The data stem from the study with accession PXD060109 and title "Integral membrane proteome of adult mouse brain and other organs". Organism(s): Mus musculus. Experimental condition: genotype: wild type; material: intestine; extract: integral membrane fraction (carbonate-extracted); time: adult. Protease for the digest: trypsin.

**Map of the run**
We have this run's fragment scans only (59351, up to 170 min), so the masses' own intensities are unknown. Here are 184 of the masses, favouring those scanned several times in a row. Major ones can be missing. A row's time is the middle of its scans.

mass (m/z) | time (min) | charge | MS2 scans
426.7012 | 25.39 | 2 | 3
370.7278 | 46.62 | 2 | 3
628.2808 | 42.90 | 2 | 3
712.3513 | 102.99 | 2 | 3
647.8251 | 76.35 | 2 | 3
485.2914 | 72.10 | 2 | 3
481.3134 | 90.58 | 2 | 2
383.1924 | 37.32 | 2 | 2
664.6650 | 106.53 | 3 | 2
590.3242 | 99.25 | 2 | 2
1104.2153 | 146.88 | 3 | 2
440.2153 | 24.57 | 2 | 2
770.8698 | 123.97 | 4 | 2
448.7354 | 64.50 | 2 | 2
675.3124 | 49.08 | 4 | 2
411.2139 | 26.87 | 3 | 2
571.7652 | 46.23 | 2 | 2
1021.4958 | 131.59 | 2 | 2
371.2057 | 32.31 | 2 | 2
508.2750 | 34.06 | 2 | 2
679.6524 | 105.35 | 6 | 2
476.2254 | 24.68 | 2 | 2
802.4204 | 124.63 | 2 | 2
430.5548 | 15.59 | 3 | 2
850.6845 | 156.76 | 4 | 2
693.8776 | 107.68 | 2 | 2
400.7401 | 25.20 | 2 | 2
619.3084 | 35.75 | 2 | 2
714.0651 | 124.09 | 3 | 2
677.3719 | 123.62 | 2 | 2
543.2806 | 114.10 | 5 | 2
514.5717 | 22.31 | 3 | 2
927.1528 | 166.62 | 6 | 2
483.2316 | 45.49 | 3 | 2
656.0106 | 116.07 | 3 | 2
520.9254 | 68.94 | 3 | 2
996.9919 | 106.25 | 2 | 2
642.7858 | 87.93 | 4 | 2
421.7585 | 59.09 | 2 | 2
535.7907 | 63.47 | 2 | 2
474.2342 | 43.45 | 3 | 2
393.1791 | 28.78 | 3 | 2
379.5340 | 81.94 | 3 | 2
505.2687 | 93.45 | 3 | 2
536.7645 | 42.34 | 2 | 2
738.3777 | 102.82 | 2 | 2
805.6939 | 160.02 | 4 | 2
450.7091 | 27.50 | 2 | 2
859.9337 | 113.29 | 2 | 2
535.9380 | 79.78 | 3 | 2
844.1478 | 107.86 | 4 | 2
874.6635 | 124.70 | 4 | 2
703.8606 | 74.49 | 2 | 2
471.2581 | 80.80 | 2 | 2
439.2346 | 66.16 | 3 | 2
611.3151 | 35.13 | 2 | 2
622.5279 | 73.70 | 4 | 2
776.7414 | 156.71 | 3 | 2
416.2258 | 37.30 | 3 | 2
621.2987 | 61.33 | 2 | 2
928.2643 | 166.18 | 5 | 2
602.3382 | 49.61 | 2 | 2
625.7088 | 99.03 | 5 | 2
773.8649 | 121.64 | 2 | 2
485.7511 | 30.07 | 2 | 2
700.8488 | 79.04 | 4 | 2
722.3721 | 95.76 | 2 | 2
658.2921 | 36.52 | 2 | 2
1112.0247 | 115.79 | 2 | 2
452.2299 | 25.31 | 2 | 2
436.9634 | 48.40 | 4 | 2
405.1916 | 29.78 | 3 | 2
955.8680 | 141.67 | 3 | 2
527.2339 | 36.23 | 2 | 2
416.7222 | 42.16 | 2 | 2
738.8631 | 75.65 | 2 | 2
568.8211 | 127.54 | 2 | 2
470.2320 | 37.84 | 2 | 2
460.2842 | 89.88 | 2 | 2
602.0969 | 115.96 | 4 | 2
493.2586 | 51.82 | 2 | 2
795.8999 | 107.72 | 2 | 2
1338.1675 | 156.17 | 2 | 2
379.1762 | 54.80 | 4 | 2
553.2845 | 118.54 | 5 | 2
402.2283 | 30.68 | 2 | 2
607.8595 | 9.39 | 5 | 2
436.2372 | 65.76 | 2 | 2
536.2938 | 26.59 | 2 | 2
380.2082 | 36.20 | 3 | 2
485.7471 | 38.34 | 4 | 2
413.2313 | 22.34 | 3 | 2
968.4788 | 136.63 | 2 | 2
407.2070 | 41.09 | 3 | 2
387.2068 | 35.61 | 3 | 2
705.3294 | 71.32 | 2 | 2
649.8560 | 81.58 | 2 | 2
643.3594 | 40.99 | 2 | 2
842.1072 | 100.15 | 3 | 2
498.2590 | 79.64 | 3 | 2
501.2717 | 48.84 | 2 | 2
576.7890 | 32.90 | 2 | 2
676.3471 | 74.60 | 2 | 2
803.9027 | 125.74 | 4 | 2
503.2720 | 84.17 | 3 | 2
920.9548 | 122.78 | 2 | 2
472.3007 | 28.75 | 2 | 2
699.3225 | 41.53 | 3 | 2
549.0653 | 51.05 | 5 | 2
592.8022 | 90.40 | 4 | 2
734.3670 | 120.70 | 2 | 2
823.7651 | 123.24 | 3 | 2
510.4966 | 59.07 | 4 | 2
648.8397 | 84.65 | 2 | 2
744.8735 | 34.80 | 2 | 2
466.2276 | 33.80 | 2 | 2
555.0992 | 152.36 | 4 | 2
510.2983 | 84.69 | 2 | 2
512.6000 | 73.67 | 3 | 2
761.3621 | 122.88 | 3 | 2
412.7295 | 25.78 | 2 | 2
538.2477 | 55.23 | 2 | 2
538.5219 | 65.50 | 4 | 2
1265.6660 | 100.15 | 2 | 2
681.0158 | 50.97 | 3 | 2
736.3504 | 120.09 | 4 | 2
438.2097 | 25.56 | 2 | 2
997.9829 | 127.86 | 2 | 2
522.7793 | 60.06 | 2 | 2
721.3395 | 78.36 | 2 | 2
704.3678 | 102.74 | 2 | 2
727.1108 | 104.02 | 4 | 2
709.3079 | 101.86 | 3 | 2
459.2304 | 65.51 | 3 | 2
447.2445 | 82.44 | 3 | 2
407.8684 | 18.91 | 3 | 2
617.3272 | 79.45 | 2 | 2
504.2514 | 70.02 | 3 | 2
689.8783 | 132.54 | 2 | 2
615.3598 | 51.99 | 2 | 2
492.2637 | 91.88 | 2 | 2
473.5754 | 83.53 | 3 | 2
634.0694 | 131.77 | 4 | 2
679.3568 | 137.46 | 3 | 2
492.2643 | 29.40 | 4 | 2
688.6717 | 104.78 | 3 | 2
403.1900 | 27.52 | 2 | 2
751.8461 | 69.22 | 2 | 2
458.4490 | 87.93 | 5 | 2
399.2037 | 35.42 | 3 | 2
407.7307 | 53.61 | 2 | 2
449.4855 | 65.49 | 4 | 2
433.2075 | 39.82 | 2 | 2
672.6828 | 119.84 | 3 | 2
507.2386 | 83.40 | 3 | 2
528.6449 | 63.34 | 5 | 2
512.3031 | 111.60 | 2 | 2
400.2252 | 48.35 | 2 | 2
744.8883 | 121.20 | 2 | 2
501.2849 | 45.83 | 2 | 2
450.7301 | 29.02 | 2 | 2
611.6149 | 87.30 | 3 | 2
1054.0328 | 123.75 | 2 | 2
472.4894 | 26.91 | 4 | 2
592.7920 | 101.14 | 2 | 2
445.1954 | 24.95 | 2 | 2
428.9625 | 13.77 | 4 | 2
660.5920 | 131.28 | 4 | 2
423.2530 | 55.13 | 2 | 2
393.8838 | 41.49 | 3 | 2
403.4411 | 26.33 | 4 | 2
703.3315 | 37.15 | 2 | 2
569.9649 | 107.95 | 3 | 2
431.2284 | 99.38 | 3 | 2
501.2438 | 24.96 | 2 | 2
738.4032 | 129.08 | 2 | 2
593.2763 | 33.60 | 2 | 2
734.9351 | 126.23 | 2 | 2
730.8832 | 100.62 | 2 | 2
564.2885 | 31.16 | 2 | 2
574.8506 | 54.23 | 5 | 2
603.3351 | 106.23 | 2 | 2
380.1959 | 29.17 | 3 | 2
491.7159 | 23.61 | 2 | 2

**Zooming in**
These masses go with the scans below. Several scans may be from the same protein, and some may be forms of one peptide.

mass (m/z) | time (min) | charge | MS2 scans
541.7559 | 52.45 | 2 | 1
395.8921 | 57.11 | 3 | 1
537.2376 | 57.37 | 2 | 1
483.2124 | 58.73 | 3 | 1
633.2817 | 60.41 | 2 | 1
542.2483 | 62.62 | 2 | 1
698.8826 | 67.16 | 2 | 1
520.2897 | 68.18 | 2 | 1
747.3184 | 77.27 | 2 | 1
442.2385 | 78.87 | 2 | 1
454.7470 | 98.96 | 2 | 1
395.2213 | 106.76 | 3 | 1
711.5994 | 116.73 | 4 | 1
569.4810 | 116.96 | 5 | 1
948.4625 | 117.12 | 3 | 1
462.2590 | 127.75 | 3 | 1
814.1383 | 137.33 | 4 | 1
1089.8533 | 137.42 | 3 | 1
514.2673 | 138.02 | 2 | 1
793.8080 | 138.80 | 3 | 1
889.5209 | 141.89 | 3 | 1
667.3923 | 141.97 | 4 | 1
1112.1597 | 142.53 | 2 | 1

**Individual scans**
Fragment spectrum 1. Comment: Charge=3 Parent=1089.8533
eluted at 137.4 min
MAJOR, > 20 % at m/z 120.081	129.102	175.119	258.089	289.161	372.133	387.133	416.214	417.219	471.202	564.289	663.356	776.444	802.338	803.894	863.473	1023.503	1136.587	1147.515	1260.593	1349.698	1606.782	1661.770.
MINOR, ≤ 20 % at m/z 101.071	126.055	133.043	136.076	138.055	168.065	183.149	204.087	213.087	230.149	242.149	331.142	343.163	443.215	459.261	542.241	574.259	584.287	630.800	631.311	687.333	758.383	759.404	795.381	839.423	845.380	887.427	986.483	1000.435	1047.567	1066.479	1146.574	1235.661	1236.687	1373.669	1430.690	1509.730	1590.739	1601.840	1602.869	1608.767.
Possible sequences: unknown

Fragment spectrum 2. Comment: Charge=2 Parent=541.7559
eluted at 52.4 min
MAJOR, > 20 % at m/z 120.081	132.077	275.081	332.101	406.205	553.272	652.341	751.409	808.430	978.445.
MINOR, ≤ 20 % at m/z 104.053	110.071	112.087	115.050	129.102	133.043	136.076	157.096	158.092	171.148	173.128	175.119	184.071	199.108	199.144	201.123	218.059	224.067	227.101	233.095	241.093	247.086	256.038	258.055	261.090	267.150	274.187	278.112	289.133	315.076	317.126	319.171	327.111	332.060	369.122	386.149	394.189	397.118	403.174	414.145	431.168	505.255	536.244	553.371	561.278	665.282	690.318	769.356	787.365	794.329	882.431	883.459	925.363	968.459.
Possible sequences:
- NC[+57.0215]GVVFSSGR	high
From: unspecific monooxygenase (Cyp2c65, Q148B1)
Assignments: 112.087 [imm R-NH3] | 120.081 [imm F] | 133.043 [imm C(cam)] | 158.092 [y1-NH3] | 171.148 [int(VV-CO)] | 175.119 [y1] | 199.144 [int(VV)] | 218.059 [int(C[+57.0215]G)] | 247.086 [a2] | 258.055 [b2-NH3] | 275.081 [b2] | 315.076 [b3-NH3] | 317.126 [int(C[+57.0215]GV)] | 319.171 [y3] | 332.101 [b3] | 403.174 [a4] | 406.205 [y4] | 414.145 [b4-NH3] | 431.168 [b4] | 536.244 [y5-NH3] | 553.272 [y5] | 652.341 [y6] | 751.409 [y7] | 808.430 [y8] | 968.459 [y9]
Likely co-fragmented peptide: GVMEC[+57.0215]GIC[+57.0215]R, 2+, precursor 541.23. Ions: 157.096 [b2] | 505.255 [y4] | 665.282 [y5] | 794.329 [y6] | 925.363 [y7]

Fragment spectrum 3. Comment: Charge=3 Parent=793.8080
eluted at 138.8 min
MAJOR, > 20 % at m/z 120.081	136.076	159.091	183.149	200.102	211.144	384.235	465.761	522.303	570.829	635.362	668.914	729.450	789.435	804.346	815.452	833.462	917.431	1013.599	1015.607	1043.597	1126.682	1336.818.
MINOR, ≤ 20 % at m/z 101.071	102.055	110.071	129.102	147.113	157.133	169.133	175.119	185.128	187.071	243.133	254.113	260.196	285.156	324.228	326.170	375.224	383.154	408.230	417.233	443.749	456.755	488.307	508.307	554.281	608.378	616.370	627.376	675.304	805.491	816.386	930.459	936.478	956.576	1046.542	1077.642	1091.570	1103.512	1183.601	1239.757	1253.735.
Possible sequences:
- RNLPPGPTPLPIIGNILQLDLK	high
From: unspecific monooxygenase (Cyp2c65, Q148B1)
Assignments: 101.071 [imm Q] | 129.102 [y1-H2O] | 147.113 [y1] | 183.149 [int(LP-CO)] | 211.144 [int(LP)] | 260.196 [y2] | 285.156 [int(IGN)] | 324.228 [int(LPI)] | 375.224 [y3] | 384.235 [b3] | 408.230 [b8-H2O++] | 417.233 [b8++] | 456.755 [b9-H2O++] | 465.761 [b9++] | 488.307 [y4] | 522.303 [b10++] | 570.829 [b11++] | 608.378 [int(PIIGNI)] | 616.370 [y5] | 627.376 [b12++] | 635.362 [b6] | 668.914 [y12++] | 729.450 [y6] | 815.452 [b8-H2O] | 833.462 [b8] | 956.576 [y8] | 1013.599 [y9] | 1015.607 [a10] | 1043.597 [b10] | 1126.682 [y10] | 1239.757 [y11] | 1253.735 [b12] | 1336.818 [y12]

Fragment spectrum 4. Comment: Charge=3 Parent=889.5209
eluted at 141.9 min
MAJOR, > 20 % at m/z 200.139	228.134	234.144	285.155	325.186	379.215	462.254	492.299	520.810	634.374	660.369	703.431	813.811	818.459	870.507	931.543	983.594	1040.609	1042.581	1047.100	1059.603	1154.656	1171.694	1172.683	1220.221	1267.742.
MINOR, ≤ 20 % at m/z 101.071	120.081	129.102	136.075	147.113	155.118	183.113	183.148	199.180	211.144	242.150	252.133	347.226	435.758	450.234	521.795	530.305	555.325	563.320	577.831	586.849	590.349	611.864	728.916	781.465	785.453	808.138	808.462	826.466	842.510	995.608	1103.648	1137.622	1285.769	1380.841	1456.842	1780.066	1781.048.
Possible sequences:
- NLPPGPTPLPIIGNILQLDLKDISK	high
From: unspecific monooxygenase (Cyp2c65, Q148B1)
Assignments: 101.071 [imm Q] | 129.102 [y1-H2O] | 147.113 [y1] | 183.148 [int(LP-CO)] | 200.139 [a2] | 211.144 [int(LP)] | 228.134 [b2] | 234.144 [y2] | 242.150 [int(LQ)] | 252.133 [int(PPG)] | 285.155 [int(IGN)] | 325.186 [b3] | 347.226 [y3] | 450.234 [int(PPGPT)] | 462.254 [y4] | 521.795 [y9-NH3++] | 530.305 [y9++] | 563.320 [int(PGPTPL)] | 577.831 [y10-H2O++] | 586.849 [y10++] | 590.349 [y5] | 634.374 [y11-H2O++] | 703.431 [y6] | 728.916 [y13++] | 781.465 [y22+++] | 785.453 [y14++] | 813.811 [y23+++] | 818.459 [y7] | 931.543 [y8] | 995.608 [y18++] | 1042.581 [y9-NH3] | 1059.603 [y9] | 1171.694 [y22++] | 1172.683 [y10] | 1220.221 [y23++] | 1267.742 [b13] | 1285.769 [y11] | 1456.842 [y13] | 1780.066 [y16]

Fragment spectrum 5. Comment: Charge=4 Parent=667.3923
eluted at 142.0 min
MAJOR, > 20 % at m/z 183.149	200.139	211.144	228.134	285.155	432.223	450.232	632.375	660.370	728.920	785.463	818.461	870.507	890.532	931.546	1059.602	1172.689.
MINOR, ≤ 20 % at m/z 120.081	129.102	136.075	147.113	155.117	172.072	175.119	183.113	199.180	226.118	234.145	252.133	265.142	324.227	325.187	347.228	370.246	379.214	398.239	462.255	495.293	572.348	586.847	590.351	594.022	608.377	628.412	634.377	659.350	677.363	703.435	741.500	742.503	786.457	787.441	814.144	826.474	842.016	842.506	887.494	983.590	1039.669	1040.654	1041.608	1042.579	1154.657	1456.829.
Same neutral mass as scan 4, in a different charge state and at about the same time. Recurring here: that scan's y7, y8, y9, y10, y10++, y13, y13++ and y14++.
Possible sequences:
- NLPPGPTPLPIIGNILQLDLKDISK	high
From: unspecific monooxygenase (Cyp2c65, Q148B1)
Assignments: 129.102 [y1-H2O] | 147.113 [y1] | 172.072 [int(GN)] | 183.149 [int(LP-CO)] | 200.139 [a2] | 211.144 [int(LP)] | 228.134 [b2] | 234.145 [y2] | 252.133 [int(PPG)] | 285.155 [int(IGN)] | 324.227 [int(LPI)] | 325.187 [b3] | 347.228 [y3] | 398.239 [int(IIGN)] | 450.232 [int(PPGPT)] | 462.255 [y4] | 495.293 [int(PIIGN)] | 586.847 [y10++] | 590.351 [y5] | 594.022 [y16+++] | 608.377 [int(PIIGNI)] | 659.350 [b7-H2O] | 677.363 [b7] | 703.435 [y6] | 728.920 [y13++] | 785.463 [y14++] | 818.461 [y7] | 887.494 [b9] | 890.532 [y16++] | 931.546 [y8] | 1042.579 [y9-NH3] | 1059.602 [y9] | 1172.689 [y10] | 1456.829 [y13]

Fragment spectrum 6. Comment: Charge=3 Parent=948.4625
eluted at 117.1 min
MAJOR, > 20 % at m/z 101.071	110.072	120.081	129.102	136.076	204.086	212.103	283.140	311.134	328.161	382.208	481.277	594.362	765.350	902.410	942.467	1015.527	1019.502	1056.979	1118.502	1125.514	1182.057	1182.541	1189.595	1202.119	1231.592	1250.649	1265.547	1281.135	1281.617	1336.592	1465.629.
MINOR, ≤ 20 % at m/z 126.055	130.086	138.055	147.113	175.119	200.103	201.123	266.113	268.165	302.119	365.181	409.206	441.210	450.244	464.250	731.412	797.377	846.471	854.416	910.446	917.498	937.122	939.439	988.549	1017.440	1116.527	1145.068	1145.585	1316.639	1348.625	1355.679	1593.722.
Possible sequences:
- NPAVVLHGYEAVKEAFTDHGEEFAGR	high
From: unspecific monooxygenase (Cyp2c65, Q148B1)
Assignments: 110.072 [imm H] | 120.081 [imm F] | 136.076 [imm Y] | 175.119 [y1] | 212.103 [b2] | 266.113 [b3-NH3] | 268.165 [int(PAV)] | 283.140 [b3] | 365.181 [b4-NH3] | 382.208 [b4] | 450.244 [y4] | 464.250 [b5-NH3] | 481.277 [b5] | 594.362 [b6] | 731.412 [b7] | 765.350 [y7] | 797.377 [y14++] | 854.416 [y23+++] | 902.410 [y8] | 910.446 [y25+++] | 942.467 [parent-H2O+++] | 1017.440 [y9] | 1056.979 [y19++] | 1125.514 [y20++] | 1182.057 [y21++] | 1231.592 [y22++] | 1250.649 [b12] | 1265.547 [y11] | 1281.135 [y23++] | 1316.639 [y24++] | 1336.592 [y12] | 1465.629 [y13] | 1593.722 [y14]

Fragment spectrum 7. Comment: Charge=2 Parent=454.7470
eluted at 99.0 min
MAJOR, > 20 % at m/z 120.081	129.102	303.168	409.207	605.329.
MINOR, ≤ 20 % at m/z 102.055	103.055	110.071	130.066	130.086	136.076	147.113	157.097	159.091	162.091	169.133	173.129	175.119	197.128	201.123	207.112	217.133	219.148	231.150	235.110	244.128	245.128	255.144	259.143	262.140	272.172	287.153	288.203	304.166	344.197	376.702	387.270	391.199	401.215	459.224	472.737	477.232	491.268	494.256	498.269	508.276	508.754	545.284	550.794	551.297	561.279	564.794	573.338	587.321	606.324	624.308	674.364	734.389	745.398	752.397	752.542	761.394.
Possible sequences:
- GVFPVFDK	high
From: unspecific monooxygenase (Cyp2c65, Q148B1)
Assignments: 120.081 [imm F] | 129.102 [a2] | 130.086 [y1-NH3] | 147.113 [y1] | 157.097 [b2] | 169.133 [int(PV-CO)] | 197.128 [int(PV)] | 217.133 [int(FP-CO)] | 244.128 [y2-H2O] | 245.128 [int(FP)] | 262.140 [y2] | 303.168 [y5++] | 304.166 [b3] | 344.197 [int(VFP)] | 376.702 [y6++] | 391.199 [y3-H2O] | 401.215 [b4] | 409.207 [y3] | 459.224 [int(PVFD)] | 491.268 [int(FPVF)] | 508.276 [y4] | 587.321 [y5-H2O] | 605.329 [y5] | 734.389 [y6-H2O] | 752.397 [y6]

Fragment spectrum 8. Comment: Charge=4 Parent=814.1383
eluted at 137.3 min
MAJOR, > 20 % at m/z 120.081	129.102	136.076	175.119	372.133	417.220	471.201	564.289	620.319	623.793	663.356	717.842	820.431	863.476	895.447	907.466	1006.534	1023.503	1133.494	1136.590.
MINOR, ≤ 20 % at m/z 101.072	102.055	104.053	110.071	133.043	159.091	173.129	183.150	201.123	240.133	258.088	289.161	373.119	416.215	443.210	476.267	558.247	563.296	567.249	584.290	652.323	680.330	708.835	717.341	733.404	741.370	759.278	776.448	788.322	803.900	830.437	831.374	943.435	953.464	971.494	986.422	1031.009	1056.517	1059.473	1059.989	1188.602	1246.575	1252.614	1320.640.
Possible sequences:
- TKGEPC[+57.0215]DPTFILGC[+57.0215]APC[+57.0215]NVIC[+57.0215]SIVFQNR	high
From: unspecific monooxygenase (Cyp2c65, Q148B1)
Assignments: 101.072 [imm Q] | 102.055 [imm E] | 120.081 [imm F] | 133.043 [imm C(cam)] | 173.129 [int(SI-CO)] | 175.119 [y1] | 201.123 [int(SI)] | 258.088 [int(PC[+57.0215])] | 289.161 [y2] | 372.133 [int(PC[+57.0215]N)] | 373.119 [int(PC[+57.0215]D)] | 416.215 [b4] | 417.220 [y3] | 471.201 [int(PC[+57.0215]NV)] | 558.247 [b10-H2O++] | 564.289 [y4] | 567.249 [b10++] | 623.793 [b11++] | 663.356 [y5] | 680.330 [b12++] | 708.835 [b13++] | 776.448 [y6] | 788.322 [b7] | 803.900 [y13++] | 863.476 [y7] | 986.422 [b9] | 1023.503 [y8] | 1059.473 [b19++] | 1133.494 [b10] | 1136.590 [y9] | 1246.575 [b11]
Likely co-fragmented peptide: GSEKPLEQTFANMVSSLGSGMIR, 3+, precursor 813.74. Ions: 476.267 [y4] | 563.296 [y5] | 620.319 [y6] | 733.404 [y7] | 820.431 [y8] | 907.466 [y9] | 1006.534 [y10]

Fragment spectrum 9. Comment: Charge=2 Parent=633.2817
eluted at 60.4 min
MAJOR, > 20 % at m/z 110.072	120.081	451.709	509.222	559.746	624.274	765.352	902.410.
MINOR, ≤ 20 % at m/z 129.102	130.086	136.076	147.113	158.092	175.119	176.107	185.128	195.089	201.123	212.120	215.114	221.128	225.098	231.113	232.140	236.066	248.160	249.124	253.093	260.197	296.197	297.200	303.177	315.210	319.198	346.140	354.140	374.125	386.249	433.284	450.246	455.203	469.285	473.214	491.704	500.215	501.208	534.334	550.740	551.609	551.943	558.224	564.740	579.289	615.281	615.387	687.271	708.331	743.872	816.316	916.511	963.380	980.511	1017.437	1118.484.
Against scan 6, this peptide measures about 1577.82 Da lighter. Shared peaks include that scan's y1, y4, y7, y8 and y9.
Possible sequences:
- FTDHGEEFAGR	high
From: unspecific monooxygenase (Cyp2c65, Q148B1)
Assignments: 110.072 [imm H] | 120.081 [imm F] | 158.092 [y1-NH3] | 175.119 [y1] | 195.089 [int(HG)] | 215.114 [y2-NH3] | 221.128 [a2] | 225.098 [int(DH-CO)] | 231.113 [b2-H2O] | 232.140 [y2] | 249.124 [b2] | 253.093 [int(DH)] | 303.177 [y3] | 346.140 [b3-H2O] | 354.140 [int(TDH)] | 450.246 [y4] | 451.709 [y8++] | 473.214 [a4] | 500.215 [y9-H2O++] | 501.208 [b4] | 509.222 [y9++] | 550.740 [y10-H2O++] | 558.224 [b5] | 559.746 [y10++] | 579.289 [y5] | 624.274 [parent-H2O++] | 687.271 [b6] | 708.331 [y6] | 765.352 [y7] | 816.316 [b7] | 902.410 [y8] | 963.380 [b8] | 1017.437 [y9] | 1118.484 [y10]

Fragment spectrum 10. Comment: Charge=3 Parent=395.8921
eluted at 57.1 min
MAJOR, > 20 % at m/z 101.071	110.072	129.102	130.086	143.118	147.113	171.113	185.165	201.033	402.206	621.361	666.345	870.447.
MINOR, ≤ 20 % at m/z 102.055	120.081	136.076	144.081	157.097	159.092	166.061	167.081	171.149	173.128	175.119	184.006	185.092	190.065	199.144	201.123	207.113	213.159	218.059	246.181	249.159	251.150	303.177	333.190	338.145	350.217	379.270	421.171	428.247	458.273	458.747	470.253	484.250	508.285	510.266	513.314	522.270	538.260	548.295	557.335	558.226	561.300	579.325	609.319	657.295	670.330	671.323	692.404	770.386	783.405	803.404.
Possible sequences:
- AVVLHGYEAVK	high
From: unspecific monooxygenase (Cyp2c65, Q148B1)
Assignments: 102.055 [imm E] | 110.072 [imm H] | 129.102 [y1-H2O] | 130.086 [y1-NH3] | 136.076 [imm Y] | 143.118 [a2] | 147.113 [y1] | 171.113 [b2] | 171.149 [int(VV-CO)] | 185.165 [int(VL-CO)] | 199.144 [int(VV)] | 213.159 [int(VL)] | 246.181 [y2] | 251.150 [int(LH)] | 350.217 [int(VLH)] | 402.206 [y7++] | 421.171 [int(GYEA)] | 428.247 [y4-H2O] | 458.747 [y8++] | 508.285 [y9++] | 609.319 [y5] | 666.345 [y6] | 803.404 [y7]

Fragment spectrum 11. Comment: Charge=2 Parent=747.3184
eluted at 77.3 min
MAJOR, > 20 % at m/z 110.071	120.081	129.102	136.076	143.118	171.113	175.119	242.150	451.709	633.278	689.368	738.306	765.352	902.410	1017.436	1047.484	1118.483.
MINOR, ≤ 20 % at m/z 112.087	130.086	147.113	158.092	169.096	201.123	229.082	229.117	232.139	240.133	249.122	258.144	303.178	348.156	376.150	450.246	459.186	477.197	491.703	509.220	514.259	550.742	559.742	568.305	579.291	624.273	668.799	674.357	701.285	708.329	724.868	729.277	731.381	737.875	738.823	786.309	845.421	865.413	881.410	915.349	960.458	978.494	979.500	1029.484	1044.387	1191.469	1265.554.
Against scan 9, this peptide measures about 228.07 Da heavier. The peaks in common include scan 9's y6, y7, y8, y8++, y9, y9++, y10 and y10++. Moved by the same mass: that scan's b2 to 477.197 (b4 here), b4 to 729.277 (b6 here), b5 to 786.309 (b7 here), b6 to 915.349 (b8 here), b7 to 1044.387 (b9 here).
Possible sequences:
- [+27.9949]-EAFTDHGEEFAGR	fairly high
From: unspecific monooxygenase (Cyp2c65, Q148B1)
Assignments: 110.071 [imm H] | 112.087 [imm R-NH3] | 120.081 [imm F] | 158.092 [y1-NH3] | 175.119 [y1] | 229.082 [b2] | 232.139 [y2] | 249.122 [int(FT)] | 303.178 [y3] | 348.156 [a3] | 376.150 [b3] | 450.246 [y4] | 451.709 [y8++] | 459.186 [b4-H2O] | 477.197 [b4] | 509.220 [y9++] | 550.742 [y10-H2O++] | 559.742 [y10++] | 579.291 [y5] | 624.273 [y11-H2O++] | 633.278 [y11++] | 668.799 [y12++] | 701.285 [a6] | 708.329 [y6] | 729.277 [b6] | 738.306 [parent-H2O++] | 765.352 [y7] | 786.309 [b7] | 902.410 [y8] | 915.349 [b8] | 1017.436 [y9] | 1044.387 [b9] | 1118.483 [y10] | 1265.554 [y11]

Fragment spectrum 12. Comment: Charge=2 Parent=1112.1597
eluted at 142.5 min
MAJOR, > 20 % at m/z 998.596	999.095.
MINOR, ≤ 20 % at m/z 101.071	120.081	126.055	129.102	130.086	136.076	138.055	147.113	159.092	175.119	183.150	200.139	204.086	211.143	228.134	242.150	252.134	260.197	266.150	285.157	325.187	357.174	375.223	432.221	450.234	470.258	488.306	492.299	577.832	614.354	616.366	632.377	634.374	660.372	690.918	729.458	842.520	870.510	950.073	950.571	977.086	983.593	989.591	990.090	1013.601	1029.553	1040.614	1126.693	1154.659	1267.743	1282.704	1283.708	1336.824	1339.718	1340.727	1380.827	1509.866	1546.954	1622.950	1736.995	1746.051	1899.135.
Relative to scan 3, this peptide measures about 156.10 Da lighter. Shared peaks include scan 3's y2, y3, y4, y5, y6, y9, y10 and y12. Shifted by that mass: that scan's b3 to 228.134 (b2 here).
Possible sequences:
- NLPPGPTPLPIIGNILQLDLK	high
From: unspecific monooxygenase (Cyp2c65, Q148B1)
Assignments: 101.071 [imm Q] | 129.102 [y1-H2O] | 130.086 [y1-NH3] | 147.113 [y1] | 183.150 [int(LP-CO)] | 200.139 [a2] | 211.143 [int(LP)] | 228.134 [b2] | 242.150 [int(LQ)] | 252.134 [int(PPG)] | 260.197 [y2] | 285.157 [int(IGN)] | 325.187 [b3] | 357.174 [int(QLD)] | 375.223 [y3] | 450.234 [int(PPGPT)] | 470.258 [int(LQLD)] | 488.306 [y4] | 616.366 [y5] | 729.458 [y6] | 950.073 [y18++] | 950.571 [y18++ isotope] | 989.591 [y19-H2O++] | 990.090 [y19-NH3++] | 998.596 [y19++] | 999.095 [y19++ isotope] | 1013.601 [y9] | 1126.693 [y10] | 1267.743 [b13] | 1336.824 [y12] | 1546.954 [y14] | 1899.135 [y18]

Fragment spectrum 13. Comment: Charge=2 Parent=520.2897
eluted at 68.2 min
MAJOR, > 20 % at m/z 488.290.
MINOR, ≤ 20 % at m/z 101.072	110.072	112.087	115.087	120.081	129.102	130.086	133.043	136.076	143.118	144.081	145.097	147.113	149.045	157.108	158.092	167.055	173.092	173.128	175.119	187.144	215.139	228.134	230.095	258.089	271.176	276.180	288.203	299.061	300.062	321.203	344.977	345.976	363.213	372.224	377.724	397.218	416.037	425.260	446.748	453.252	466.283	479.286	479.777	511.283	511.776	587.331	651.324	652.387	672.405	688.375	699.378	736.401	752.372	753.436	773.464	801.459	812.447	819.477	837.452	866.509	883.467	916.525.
Possible sequences:
- RFSLM[+15.9949]TLR	low
- RFSIM[+15.9949]TLR	low
From: unspecific monooxygenase (Cyp2c65, Q148B1) (or a close relative)
Assignments for the leading candidate: 112.087 [imm R-NH3] | 120.081 [imm F] | 157.108 [y1-H2O] | 158.092 [y1-NH3] | 175.119 [y1] | 271.176 [y2-NH3] | 276.180 [a2] | 288.203 [y2] | 363.213 [a3] | 372.224 [y3-NH3] | 488.290 [parent-CH4SO++] | 511.283 [parent-H2O++] | 511.776 [parent-NH3++] | 587.331 [b5-CH4SO] | 651.324 [b5] | 672.405 [y6-CH4SO] | 688.375 [b6-CH4SO] | 736.401 [y6] | 752.372 [b6] | 801.459 [b7-CH4SO] | 883.467 [y7]

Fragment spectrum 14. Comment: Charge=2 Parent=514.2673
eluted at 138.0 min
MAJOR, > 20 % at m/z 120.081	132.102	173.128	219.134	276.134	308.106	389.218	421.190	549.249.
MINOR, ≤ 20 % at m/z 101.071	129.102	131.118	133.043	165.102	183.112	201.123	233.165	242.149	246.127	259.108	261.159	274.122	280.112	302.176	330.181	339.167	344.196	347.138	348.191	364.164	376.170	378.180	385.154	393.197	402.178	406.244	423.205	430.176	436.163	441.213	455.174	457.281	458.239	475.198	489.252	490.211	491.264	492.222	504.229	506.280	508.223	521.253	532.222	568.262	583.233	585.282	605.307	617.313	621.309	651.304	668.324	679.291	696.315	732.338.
Possible sequences:
- FQIC[+57.0215]FISI	high
From: a variant or close relative of unspecific monooxygenase (Cyp2c65, Q148B1)
Assignments: 101.071 [imm Q] | 120.081 [imm F] | 132.102 [y1] | 133.043 [imm C(cam)] | 201.123 [y2-H2O] | 219.134 [y2] | 233.165 [int(FI-CO)] | 242.149 [int(QI)] | 246.127 [int(IC[+57.0215]-CO)] | 259.108 [b2-NH3] | 261.159 [int(FI)] | 274.122 [int(IC[+57.0215])] | 276.134 [b2] | 280.112 [int(C[+57.0215]F-CO)] | 308.106 [int(C[+57.0215]F)] | 330.181 [int(FIS-H2O)] | 348.191 [int(FIS)] | 389.218 [b3] | 402.178 [int(QIC[+57.0215])] | 421.190 [int(IC[+57.0215]F)] | 508.223 [int(C[+57.0215]FIS)] | 521.253 [a4] | 532.222 [b4-NH3] | 549.249 [b4] | 621.309 [y5-H2O] | 668.324 [a5] | 679.291 [b5-NH3] | 696.315 [b5]

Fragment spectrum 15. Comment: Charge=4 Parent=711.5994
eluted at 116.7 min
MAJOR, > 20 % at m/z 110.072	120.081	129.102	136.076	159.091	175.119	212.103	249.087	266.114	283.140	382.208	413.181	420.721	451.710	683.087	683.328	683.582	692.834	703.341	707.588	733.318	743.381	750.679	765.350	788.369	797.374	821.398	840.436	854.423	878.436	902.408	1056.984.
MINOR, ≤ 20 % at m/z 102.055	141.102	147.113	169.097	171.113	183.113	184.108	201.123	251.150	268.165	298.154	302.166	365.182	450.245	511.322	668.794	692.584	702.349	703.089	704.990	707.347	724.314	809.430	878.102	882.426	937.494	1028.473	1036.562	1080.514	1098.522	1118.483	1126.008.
Same neutral mass as scan 6, in a different charge state and at about the same time. The peaks in common include scan 6's b4, y1, y4, y7, y8, y14++, y19++ and y23+++.
Possible sequences:
- NPAVVLHGYEAVKEAFTDHGEEFAGR	high
From: unspecific monooxygenase (Cyp2c65, Q148B1)
Assignments: 102.055 [imm E] | 110.072 [imm H] | 120.081 [imm F] | 136.076 [imm Y] | 141.102 [int(PA-CO)] | 169.097 [int(PA)] | 171.113 [int(AV)] | 175.119 [y1] | 184.108 [a2] | 212.103 [b2] | 251.150 [int(LH)] | 266.114 [b3-NH3] | 268.165 [int(PAV)] | 283.140 [b3] | 365.182 [b4-NH3] | 382.208 [b4] | 450.245 [y4] | 451.710 [y8++] | 668.794 [y12++] | 683.087 [y25++++] | 704.990 [y19+++] | 707.347 [parent-NH3++++] | 724.314 [y13-H2O++] | 733.318 [y13++] | 750.679 [y20+++] | 765.350 [y7] | 788.369 [y21+++] | 797.374 [y14++] | 821.398 [y22+++] | 854.423 [y23+++] | 878.102 [y24+++] | 878.436 [y24+++ isotope] | 882.426 [y16++] | 902.408 [y8] | 1028.473 [y18++] | 1056.984 [y19++] | 1118.483 [y10]

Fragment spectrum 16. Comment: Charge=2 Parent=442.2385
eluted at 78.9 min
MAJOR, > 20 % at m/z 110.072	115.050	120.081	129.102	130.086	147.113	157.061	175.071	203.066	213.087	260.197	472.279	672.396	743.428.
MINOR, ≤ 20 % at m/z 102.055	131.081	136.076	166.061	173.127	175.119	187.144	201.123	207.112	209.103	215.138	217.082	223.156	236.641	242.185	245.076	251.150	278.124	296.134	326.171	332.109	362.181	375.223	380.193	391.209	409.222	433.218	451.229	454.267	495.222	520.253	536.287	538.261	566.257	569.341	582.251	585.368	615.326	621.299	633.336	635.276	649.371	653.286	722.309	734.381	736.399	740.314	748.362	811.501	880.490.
Possible sequences:
- FSLM[+15.9949]TLR	low
- FSIM[+15.9949]TLR	low
From: unspecific monooxygenase (Cyp2c65, Q148B1) (or a close relative)
Assignments for the leading candidate: 120.081 [imm F] | 175.119 [y1] | 207.112 [a2] | 495.222 [b4] | 536.287 [y4] | 585.368 [y5-CH4SO] | 649.371 [y5] | 736.399 [y6]
Likely co-fragmented peptide: SDEIHASLPDLK, 3+, precursor 442.23. Ions: 147.113 [y1] | 203.066 [b2] | 260.197 [y2] | 332.109 [b3] | 375.223 [y3] | 472.279 [y4] | 582.251 [b5] | 653.286 [b6] | 672.396 [y6] | 743.428 [y7] | 880.490 [y8]

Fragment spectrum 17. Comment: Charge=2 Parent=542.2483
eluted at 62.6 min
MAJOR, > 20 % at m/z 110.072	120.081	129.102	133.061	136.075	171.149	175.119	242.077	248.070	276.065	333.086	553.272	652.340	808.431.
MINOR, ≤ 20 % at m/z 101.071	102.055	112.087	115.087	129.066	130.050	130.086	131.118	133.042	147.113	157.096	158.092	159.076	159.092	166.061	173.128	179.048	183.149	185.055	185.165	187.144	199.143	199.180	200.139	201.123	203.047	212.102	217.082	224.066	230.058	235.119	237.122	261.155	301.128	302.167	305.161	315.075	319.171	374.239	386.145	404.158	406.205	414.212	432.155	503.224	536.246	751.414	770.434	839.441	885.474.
Against scan 2, this peptide measures about 0.98 Da heavier. Shared peaks include scan 2's y1, y3, y4, y5, y6, y7 and y8. Shifted by that mass: scan 2's b2 to 276.065, b3 to 333.086, b4 to 432.155.
Possible sequences:
- N[+0.9840]C[+57.0215]GVVFSSGR	high
From: unspecific monooxygenase (Cyp2c65, Q148B1)
Assignments: 112.087 [imm R-NH3] | 120.081 [imm F] | 129.102 [int(GV-CO)] | 133.042 [imm C(cam)] | 157.096 [int(GV)] | 158.092 [y1-NH3] | 171.149 [int(VV-CO)] | 175.119 [y1] | 199.143 [int(VV)] | 248.070 [a2] | 276.065 [b2] | 315.075 [b3-H2O] | 319.171 [y3] | 333.086 [b3] | 404.158 [a4] | 406.205 [y4] | 432.155 [b4] | 536.246 [y5-NH3] | 553.272 [y5] | 652.340 [y6] | 751.414 [y7] | 808.431 [y8]

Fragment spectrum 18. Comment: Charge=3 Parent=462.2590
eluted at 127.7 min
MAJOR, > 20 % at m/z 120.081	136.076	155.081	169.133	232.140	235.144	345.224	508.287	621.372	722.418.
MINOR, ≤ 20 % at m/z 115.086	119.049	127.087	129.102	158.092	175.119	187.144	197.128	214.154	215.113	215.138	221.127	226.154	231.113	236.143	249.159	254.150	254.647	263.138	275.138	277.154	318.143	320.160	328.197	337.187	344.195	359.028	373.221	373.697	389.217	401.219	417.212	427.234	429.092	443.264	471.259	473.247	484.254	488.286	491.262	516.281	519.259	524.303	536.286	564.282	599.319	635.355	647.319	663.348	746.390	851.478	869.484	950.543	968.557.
Possible sequences:
- VYGPVFTLYLGR	high
From: unspecific monooxygenase (Cyp2c65, Q148B1)
Assignments: 120.081 [imm F] | 127.087 [int(GP-CO)] | 136.076 [imm Y] | 155.081 [int(GP)] | 158.092 [y1-NH3] | 169.133 [int(PV-CO)] | 175.119 [y1] | 187.144 [int(TL-CO)] | 197.128 [int(PV)] | 215.113 [y2-NH3] | 215.138 [int(TL)] | 232.140 [y2] | 235.144 [a2] | 249.159 [int(LY-CO)] | 254.150 [int(GPV)] | 254.647 [y4++] | 263.138 [b2] | 277.154 [int(LY)] | 318.143 [int(YGP)] | 320.160 [b3] | 328.197 [y3-NH3] | 344.195 [int(PVF)] | 345.224 [y3] | 389.217 [a4] | 401.219 [int(GPVF)] | 417.212 [b4] | 488.286 [a5] | 491.262 [y4-NH3] | 508.287 [y4] | 516.281 [b5] | 524.303 [y9-H2O++] | 621.372 [y5] | 635.355 [a6] | 663.348 [b6] | 722.418 [y6] | 746.390 [b7-H2O] | 851.478 [y7-H2O] | 869.484 [y7] | 950.543 [y8-H2O] | 968.557 [y8]

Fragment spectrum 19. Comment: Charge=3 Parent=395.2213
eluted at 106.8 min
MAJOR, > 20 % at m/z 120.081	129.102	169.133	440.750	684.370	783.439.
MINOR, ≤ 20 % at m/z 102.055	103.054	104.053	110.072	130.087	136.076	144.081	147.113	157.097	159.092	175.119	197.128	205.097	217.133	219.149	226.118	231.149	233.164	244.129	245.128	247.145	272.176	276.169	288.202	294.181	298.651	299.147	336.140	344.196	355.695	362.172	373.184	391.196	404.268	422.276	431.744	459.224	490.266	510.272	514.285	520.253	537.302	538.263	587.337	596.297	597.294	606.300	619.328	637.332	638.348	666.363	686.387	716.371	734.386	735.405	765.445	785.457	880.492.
Relative to scan 7, this peptide measures about 275.16 Da heavier. Recurring here: scan 7's b2 and y1. Shifted by that mass, divided by the ion's charge: that scan's y2 to 537.302 (y4 here), y3 to 684.370 (y5 here), y4 to 783.439 (y6 here), y5 to 880.492 (y7 here), y5++ to 440.750 (y7++ here).
Possible sequences:
- GVFPVFDKFK	high
From: unspecific monooxygenase (Cyp2c65, Q148B1)
Assignments: 120.081 [imm F] | 129.102 [a2] | 130.087 [y1-NH3] | 147.113 [y1] | 157.097 [b2] | 169.133 [int(PV-CO)] | 197.128 [int(PV)] | 217.133 [int(FP-CO)] | 219.149 [int(VF-CO)] | 244.129 [int(DK)] | 245.128 [int(FP)] | 247.145 [int(VF)] | 276.169 [a3] | 294.181 [y2] | 344.196 [int(VFP)] | 362.172 [int(VFD)] | 391.196 [int(FDK)] | 404.268 [y3-H2O] | 422.276 [y3] | 431.744 [y7-H2O++] | 440.750 [y7++] | 459.224 [int(PVFD)] | 490.266 [int(VFDK)] | 510.272 [b9-H2O++] | 514.285 [y8++] | 537.302 [y4] | 538.263 [int(FDKF)] | 666.363 [y5-H2O] | 684.370 [y5] | 734.386 [int(PVFDKF)] | 783.439 [y6] | 880.492 [y7]

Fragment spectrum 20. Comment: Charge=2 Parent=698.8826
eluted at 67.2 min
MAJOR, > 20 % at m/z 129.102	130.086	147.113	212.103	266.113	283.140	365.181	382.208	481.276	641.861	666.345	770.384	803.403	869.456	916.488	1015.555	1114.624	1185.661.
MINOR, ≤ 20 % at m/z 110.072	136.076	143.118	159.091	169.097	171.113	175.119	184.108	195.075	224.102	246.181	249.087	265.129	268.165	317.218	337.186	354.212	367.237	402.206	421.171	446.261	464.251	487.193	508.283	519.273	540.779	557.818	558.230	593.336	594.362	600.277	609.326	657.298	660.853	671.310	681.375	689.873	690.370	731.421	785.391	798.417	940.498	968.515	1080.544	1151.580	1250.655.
Relative to scan 10, the neutral mass is about 211.10 Da heavier. Shared peaks include scan 10's y1, y2, y5, y6, y7, y7++ and y9++. Moved by the same mass: scan 10's b2 to 382.208 (b4 here).
Possible sequences:
- NPAVVLHGYEAVK	high
From: unspecific monooxygenase (Cyp2c65, Q148B1)
Assignments: 110.072 [imm H] | 129.102 [y1-H2O] | 130.086 [y1-NH3] | 136.076 [imm Y] | 143.118 [int(AV-CO)] | 147.113 [y1] | 169.097 [int(PA)] | 171.113 [int(AV)] | 184.108 [a2] | 195.075 [b2-NH3] | 212.103 [b2] | 246.181 [y2] | 265.129 [b3-H2O] | 266.113 [b3-NH3] | 268.165 [int(PAV)] | 283.140 [b3] | 317.218 [y3] | 354.212 [a4] | 365.181 [b4-NH3] | 382.208 [b4] | 402.206 [y7++] | 421.171 [int(GYEA)] | 446.261 [y4] | 464.251 [b5-NH3] | 481.276 [b5] | 487.193 [int(HGYE)] | 508.283 [y9++] | 540.779 [b10++] | 557.818 [y10++] | 593.336 [y11++] | 594.362 [b6] | 609.326 [y5] | 641.861 [y12++] | 666.345 [y6] | 689.873 [parent-H2O++] | 690.370 [parent-NH3++] | 731.421 [b7] | 785.391 [y7-H2O] | 803.403 [y7] | 916.488 [y8] | 1015.555 [y9] | 1080.544 [b10] | 1114.624 [y10] | 1151.580 [b11] | 1185.661 [y11] | 1250.655 [b12]

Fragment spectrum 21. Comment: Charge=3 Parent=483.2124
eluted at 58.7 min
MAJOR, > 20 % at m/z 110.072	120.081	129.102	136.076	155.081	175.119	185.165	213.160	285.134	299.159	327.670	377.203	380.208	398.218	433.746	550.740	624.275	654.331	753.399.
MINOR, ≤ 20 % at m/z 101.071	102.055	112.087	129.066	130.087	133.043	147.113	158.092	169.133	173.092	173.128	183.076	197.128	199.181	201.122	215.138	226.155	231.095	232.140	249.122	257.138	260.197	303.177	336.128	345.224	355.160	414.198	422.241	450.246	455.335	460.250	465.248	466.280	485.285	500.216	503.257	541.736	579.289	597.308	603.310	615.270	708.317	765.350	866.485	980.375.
Compared with scan 11, this peptide measures about 46.01 Da lighter. The peaks in common include scan 11's y1, y2, y3, y4, y5 and y7.
Possible sequences:
- EAFTD[-18.0106]HGEEFAGR	medium
From: unspecific monooxygenase (Cyp2c65, Q148B1), if the peptide is right
Assignments: 102.055 [a1] | 110.072 [imm H] | 112.087 [imm R-NH3] | 120.081 [imm F] | 158.092 [y1-NH3] | 173.092 [a2] | 175.119 [y1] | 183.076 [b2-H2O] | 232.140 [y2] | 303.177 [y3] | 336.128 [int(TD[-18.0106]H)] | 450.246 [y4] | 500.216 [y9++] | 541.736 [y10-H2O++] | 550.740 [y10++] | 579.289 [y5] | 615.270 [y11-H2O++] | 624.275 [y11++] | 765.350 [y7] | 980.375 [b9-H2O]

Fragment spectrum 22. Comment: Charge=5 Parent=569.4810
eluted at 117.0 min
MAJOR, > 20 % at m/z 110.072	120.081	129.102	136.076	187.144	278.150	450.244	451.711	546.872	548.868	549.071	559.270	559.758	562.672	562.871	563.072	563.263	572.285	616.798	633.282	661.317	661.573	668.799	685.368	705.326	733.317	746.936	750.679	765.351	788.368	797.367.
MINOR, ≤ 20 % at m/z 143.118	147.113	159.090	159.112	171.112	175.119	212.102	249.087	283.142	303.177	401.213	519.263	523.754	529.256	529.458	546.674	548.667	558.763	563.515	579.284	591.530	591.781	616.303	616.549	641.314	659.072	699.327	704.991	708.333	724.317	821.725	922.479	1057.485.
The same neutral mass as scan 15, in a different charge state and at about the same time. The peaks in common include scan 15's y7, y8++, y12++, y13++, y14++, y19+++, y20+++ and y21+++.
Possible sequences:
- NPAVVLHGYEAVKEAFTDHGEEFAGR	high
From: unspecific monooxygenase (Cyp2c65, Q148B1)
Assignments: 110.072 [imm H] | 120.081 [imm F] | 136.076 [imm Y] | 143.118 [int(AV-CO)] | 171.112 [int(AV)] | 175.119 [y1] | 212.102 [b2] | 283.142 [b3] | 303.177 [y3] | 450.244 [y4] | 451.711 [y8++] | 546.674 [y25^5] | 546.872 [y25^5 isotope] | 579.284 [y5] | 633.282 [y11++] | 668.799 [y12++] | 704.991 [y19+++] | 705.326 [y19+++ isotope] | 708.333 [y6] | 724.317 [y13-H2O++] | 733.317 [y13++] | 750.679 [y20+++] | 765.351 [y7] | 788.368 [y21+++] | 797.367 [y14++]

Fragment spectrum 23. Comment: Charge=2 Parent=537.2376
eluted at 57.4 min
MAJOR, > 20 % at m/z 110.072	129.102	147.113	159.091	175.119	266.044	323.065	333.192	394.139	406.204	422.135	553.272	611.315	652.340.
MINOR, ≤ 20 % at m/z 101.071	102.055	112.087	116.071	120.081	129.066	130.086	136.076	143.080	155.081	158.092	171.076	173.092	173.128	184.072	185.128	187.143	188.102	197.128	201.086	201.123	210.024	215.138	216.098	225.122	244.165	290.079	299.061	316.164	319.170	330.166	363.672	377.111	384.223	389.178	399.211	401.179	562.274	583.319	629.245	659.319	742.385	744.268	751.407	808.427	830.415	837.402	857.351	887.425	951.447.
Against scan 2, the neutral mass is about 9.04 Da lighter. Shared peaks include that scan's y1, y3, y4, y5, y6, y7 and y8. Shifted by that mass: scan 2's b2 to 266.044, b3 to 323.065, b4 to 422.135.
Possible sequences:
- NC[+47.9847]GVVFSSGR	fairly high
From: unspecific monooxygenase (Cyp2c65, Q148B1)
Assignments: 112.087 [imm R-NH3] | 120.081 [imm F] | 158.092 [y1-NH3] | 175.119 [y1] | 266.044 [b2] | 319.170 [y3] | 323.065 [b3] | 389.178 [y4-NH3] | 394.139 [a4] | 406.204 [y4] | 422.135 [b4] | 553.272 [y5] | 652.340 [y6] | 751.407 [y7] | 808.427 [y8]

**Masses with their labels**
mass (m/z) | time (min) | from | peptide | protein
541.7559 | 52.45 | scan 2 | NC[+57.0215]GVVFSSGR | Cyp2c65
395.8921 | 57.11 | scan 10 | AVVLHGYEAVK | Cyp2c65
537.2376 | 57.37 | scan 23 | NC[+47.9847]GVVFSSGR | Cyp2c65
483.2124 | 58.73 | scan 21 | EAFTD[-18.0106]HGEEFAGR (uncertain) | Cyp2c65, if the peptide is right
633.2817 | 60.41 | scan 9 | FTDHGEEFAGR | Cyp2c65
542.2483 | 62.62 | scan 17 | N[+0.9840]C[+57.0215]GVVFSSGR | Cyp2c65
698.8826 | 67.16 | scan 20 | NPAVVLHGYEAVK | Cyp2c65
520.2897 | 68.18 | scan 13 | RFSLM[+15.9949]TLR (I or L uncertain) | Cyp2c65 (or a close relative)
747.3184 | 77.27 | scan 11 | [+27.9949]-EAFTDHGEEFAGR | Cyp2c65
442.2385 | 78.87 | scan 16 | FSLM[+15.9949]TLR (I or L uncertain) | Cyp2c65 (or a close relative)
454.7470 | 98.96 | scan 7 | GVFPVFDK | Cyp2c65
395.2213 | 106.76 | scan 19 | GVFPVFDKFK | Cyp2c65
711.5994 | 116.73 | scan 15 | NPAVVLHGYEAVKEAFTDHGEEFAGR | Cyp2c65
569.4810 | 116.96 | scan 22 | NPAVVLHGYEAVKEAFTDHGEEFAGR | Cyp2c65
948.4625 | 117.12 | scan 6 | NPAVVLHGYEAVKEAFTDHGEEFAGR | Cyp2c65
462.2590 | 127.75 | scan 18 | VYGPVFTLYLGR | Cyp2c65
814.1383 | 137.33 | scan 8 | TKGEPC[+57.0215]DPTFILGC[+57.0215]APC[+57.0215]NVIC[+57.0215]SIVFQNR | Cyp2c65
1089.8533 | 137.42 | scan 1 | unknown | -
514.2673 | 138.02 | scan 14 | FQIC[+57.0215]FISI | a variant or close relative of Cyp2c65
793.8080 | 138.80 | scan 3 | RNLPPGPTPLPIIGNILQLDLK | Cyp2c65
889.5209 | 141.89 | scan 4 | NLPPGPTPLPIIGNILQLDLKDISK | Cyp2c65
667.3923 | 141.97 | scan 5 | NLPPGPTPLPIIGNILQLDLKDISK | Cyp2c65
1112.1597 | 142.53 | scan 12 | NLPPGPTPLPIIGNILQLDLK | Cyp2c65

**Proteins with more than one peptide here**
- Scans 2, 3, 4, 5, 6, 7, 8, 9, 10, 11, 12, 13, 14, 15, 16, 17, 18, 19, 20, 22 and 23: 16 peptides of unspecific monooxygenase (Cyp2c65, Q148B1) or of its close relatives. Scan 21 may belong here too.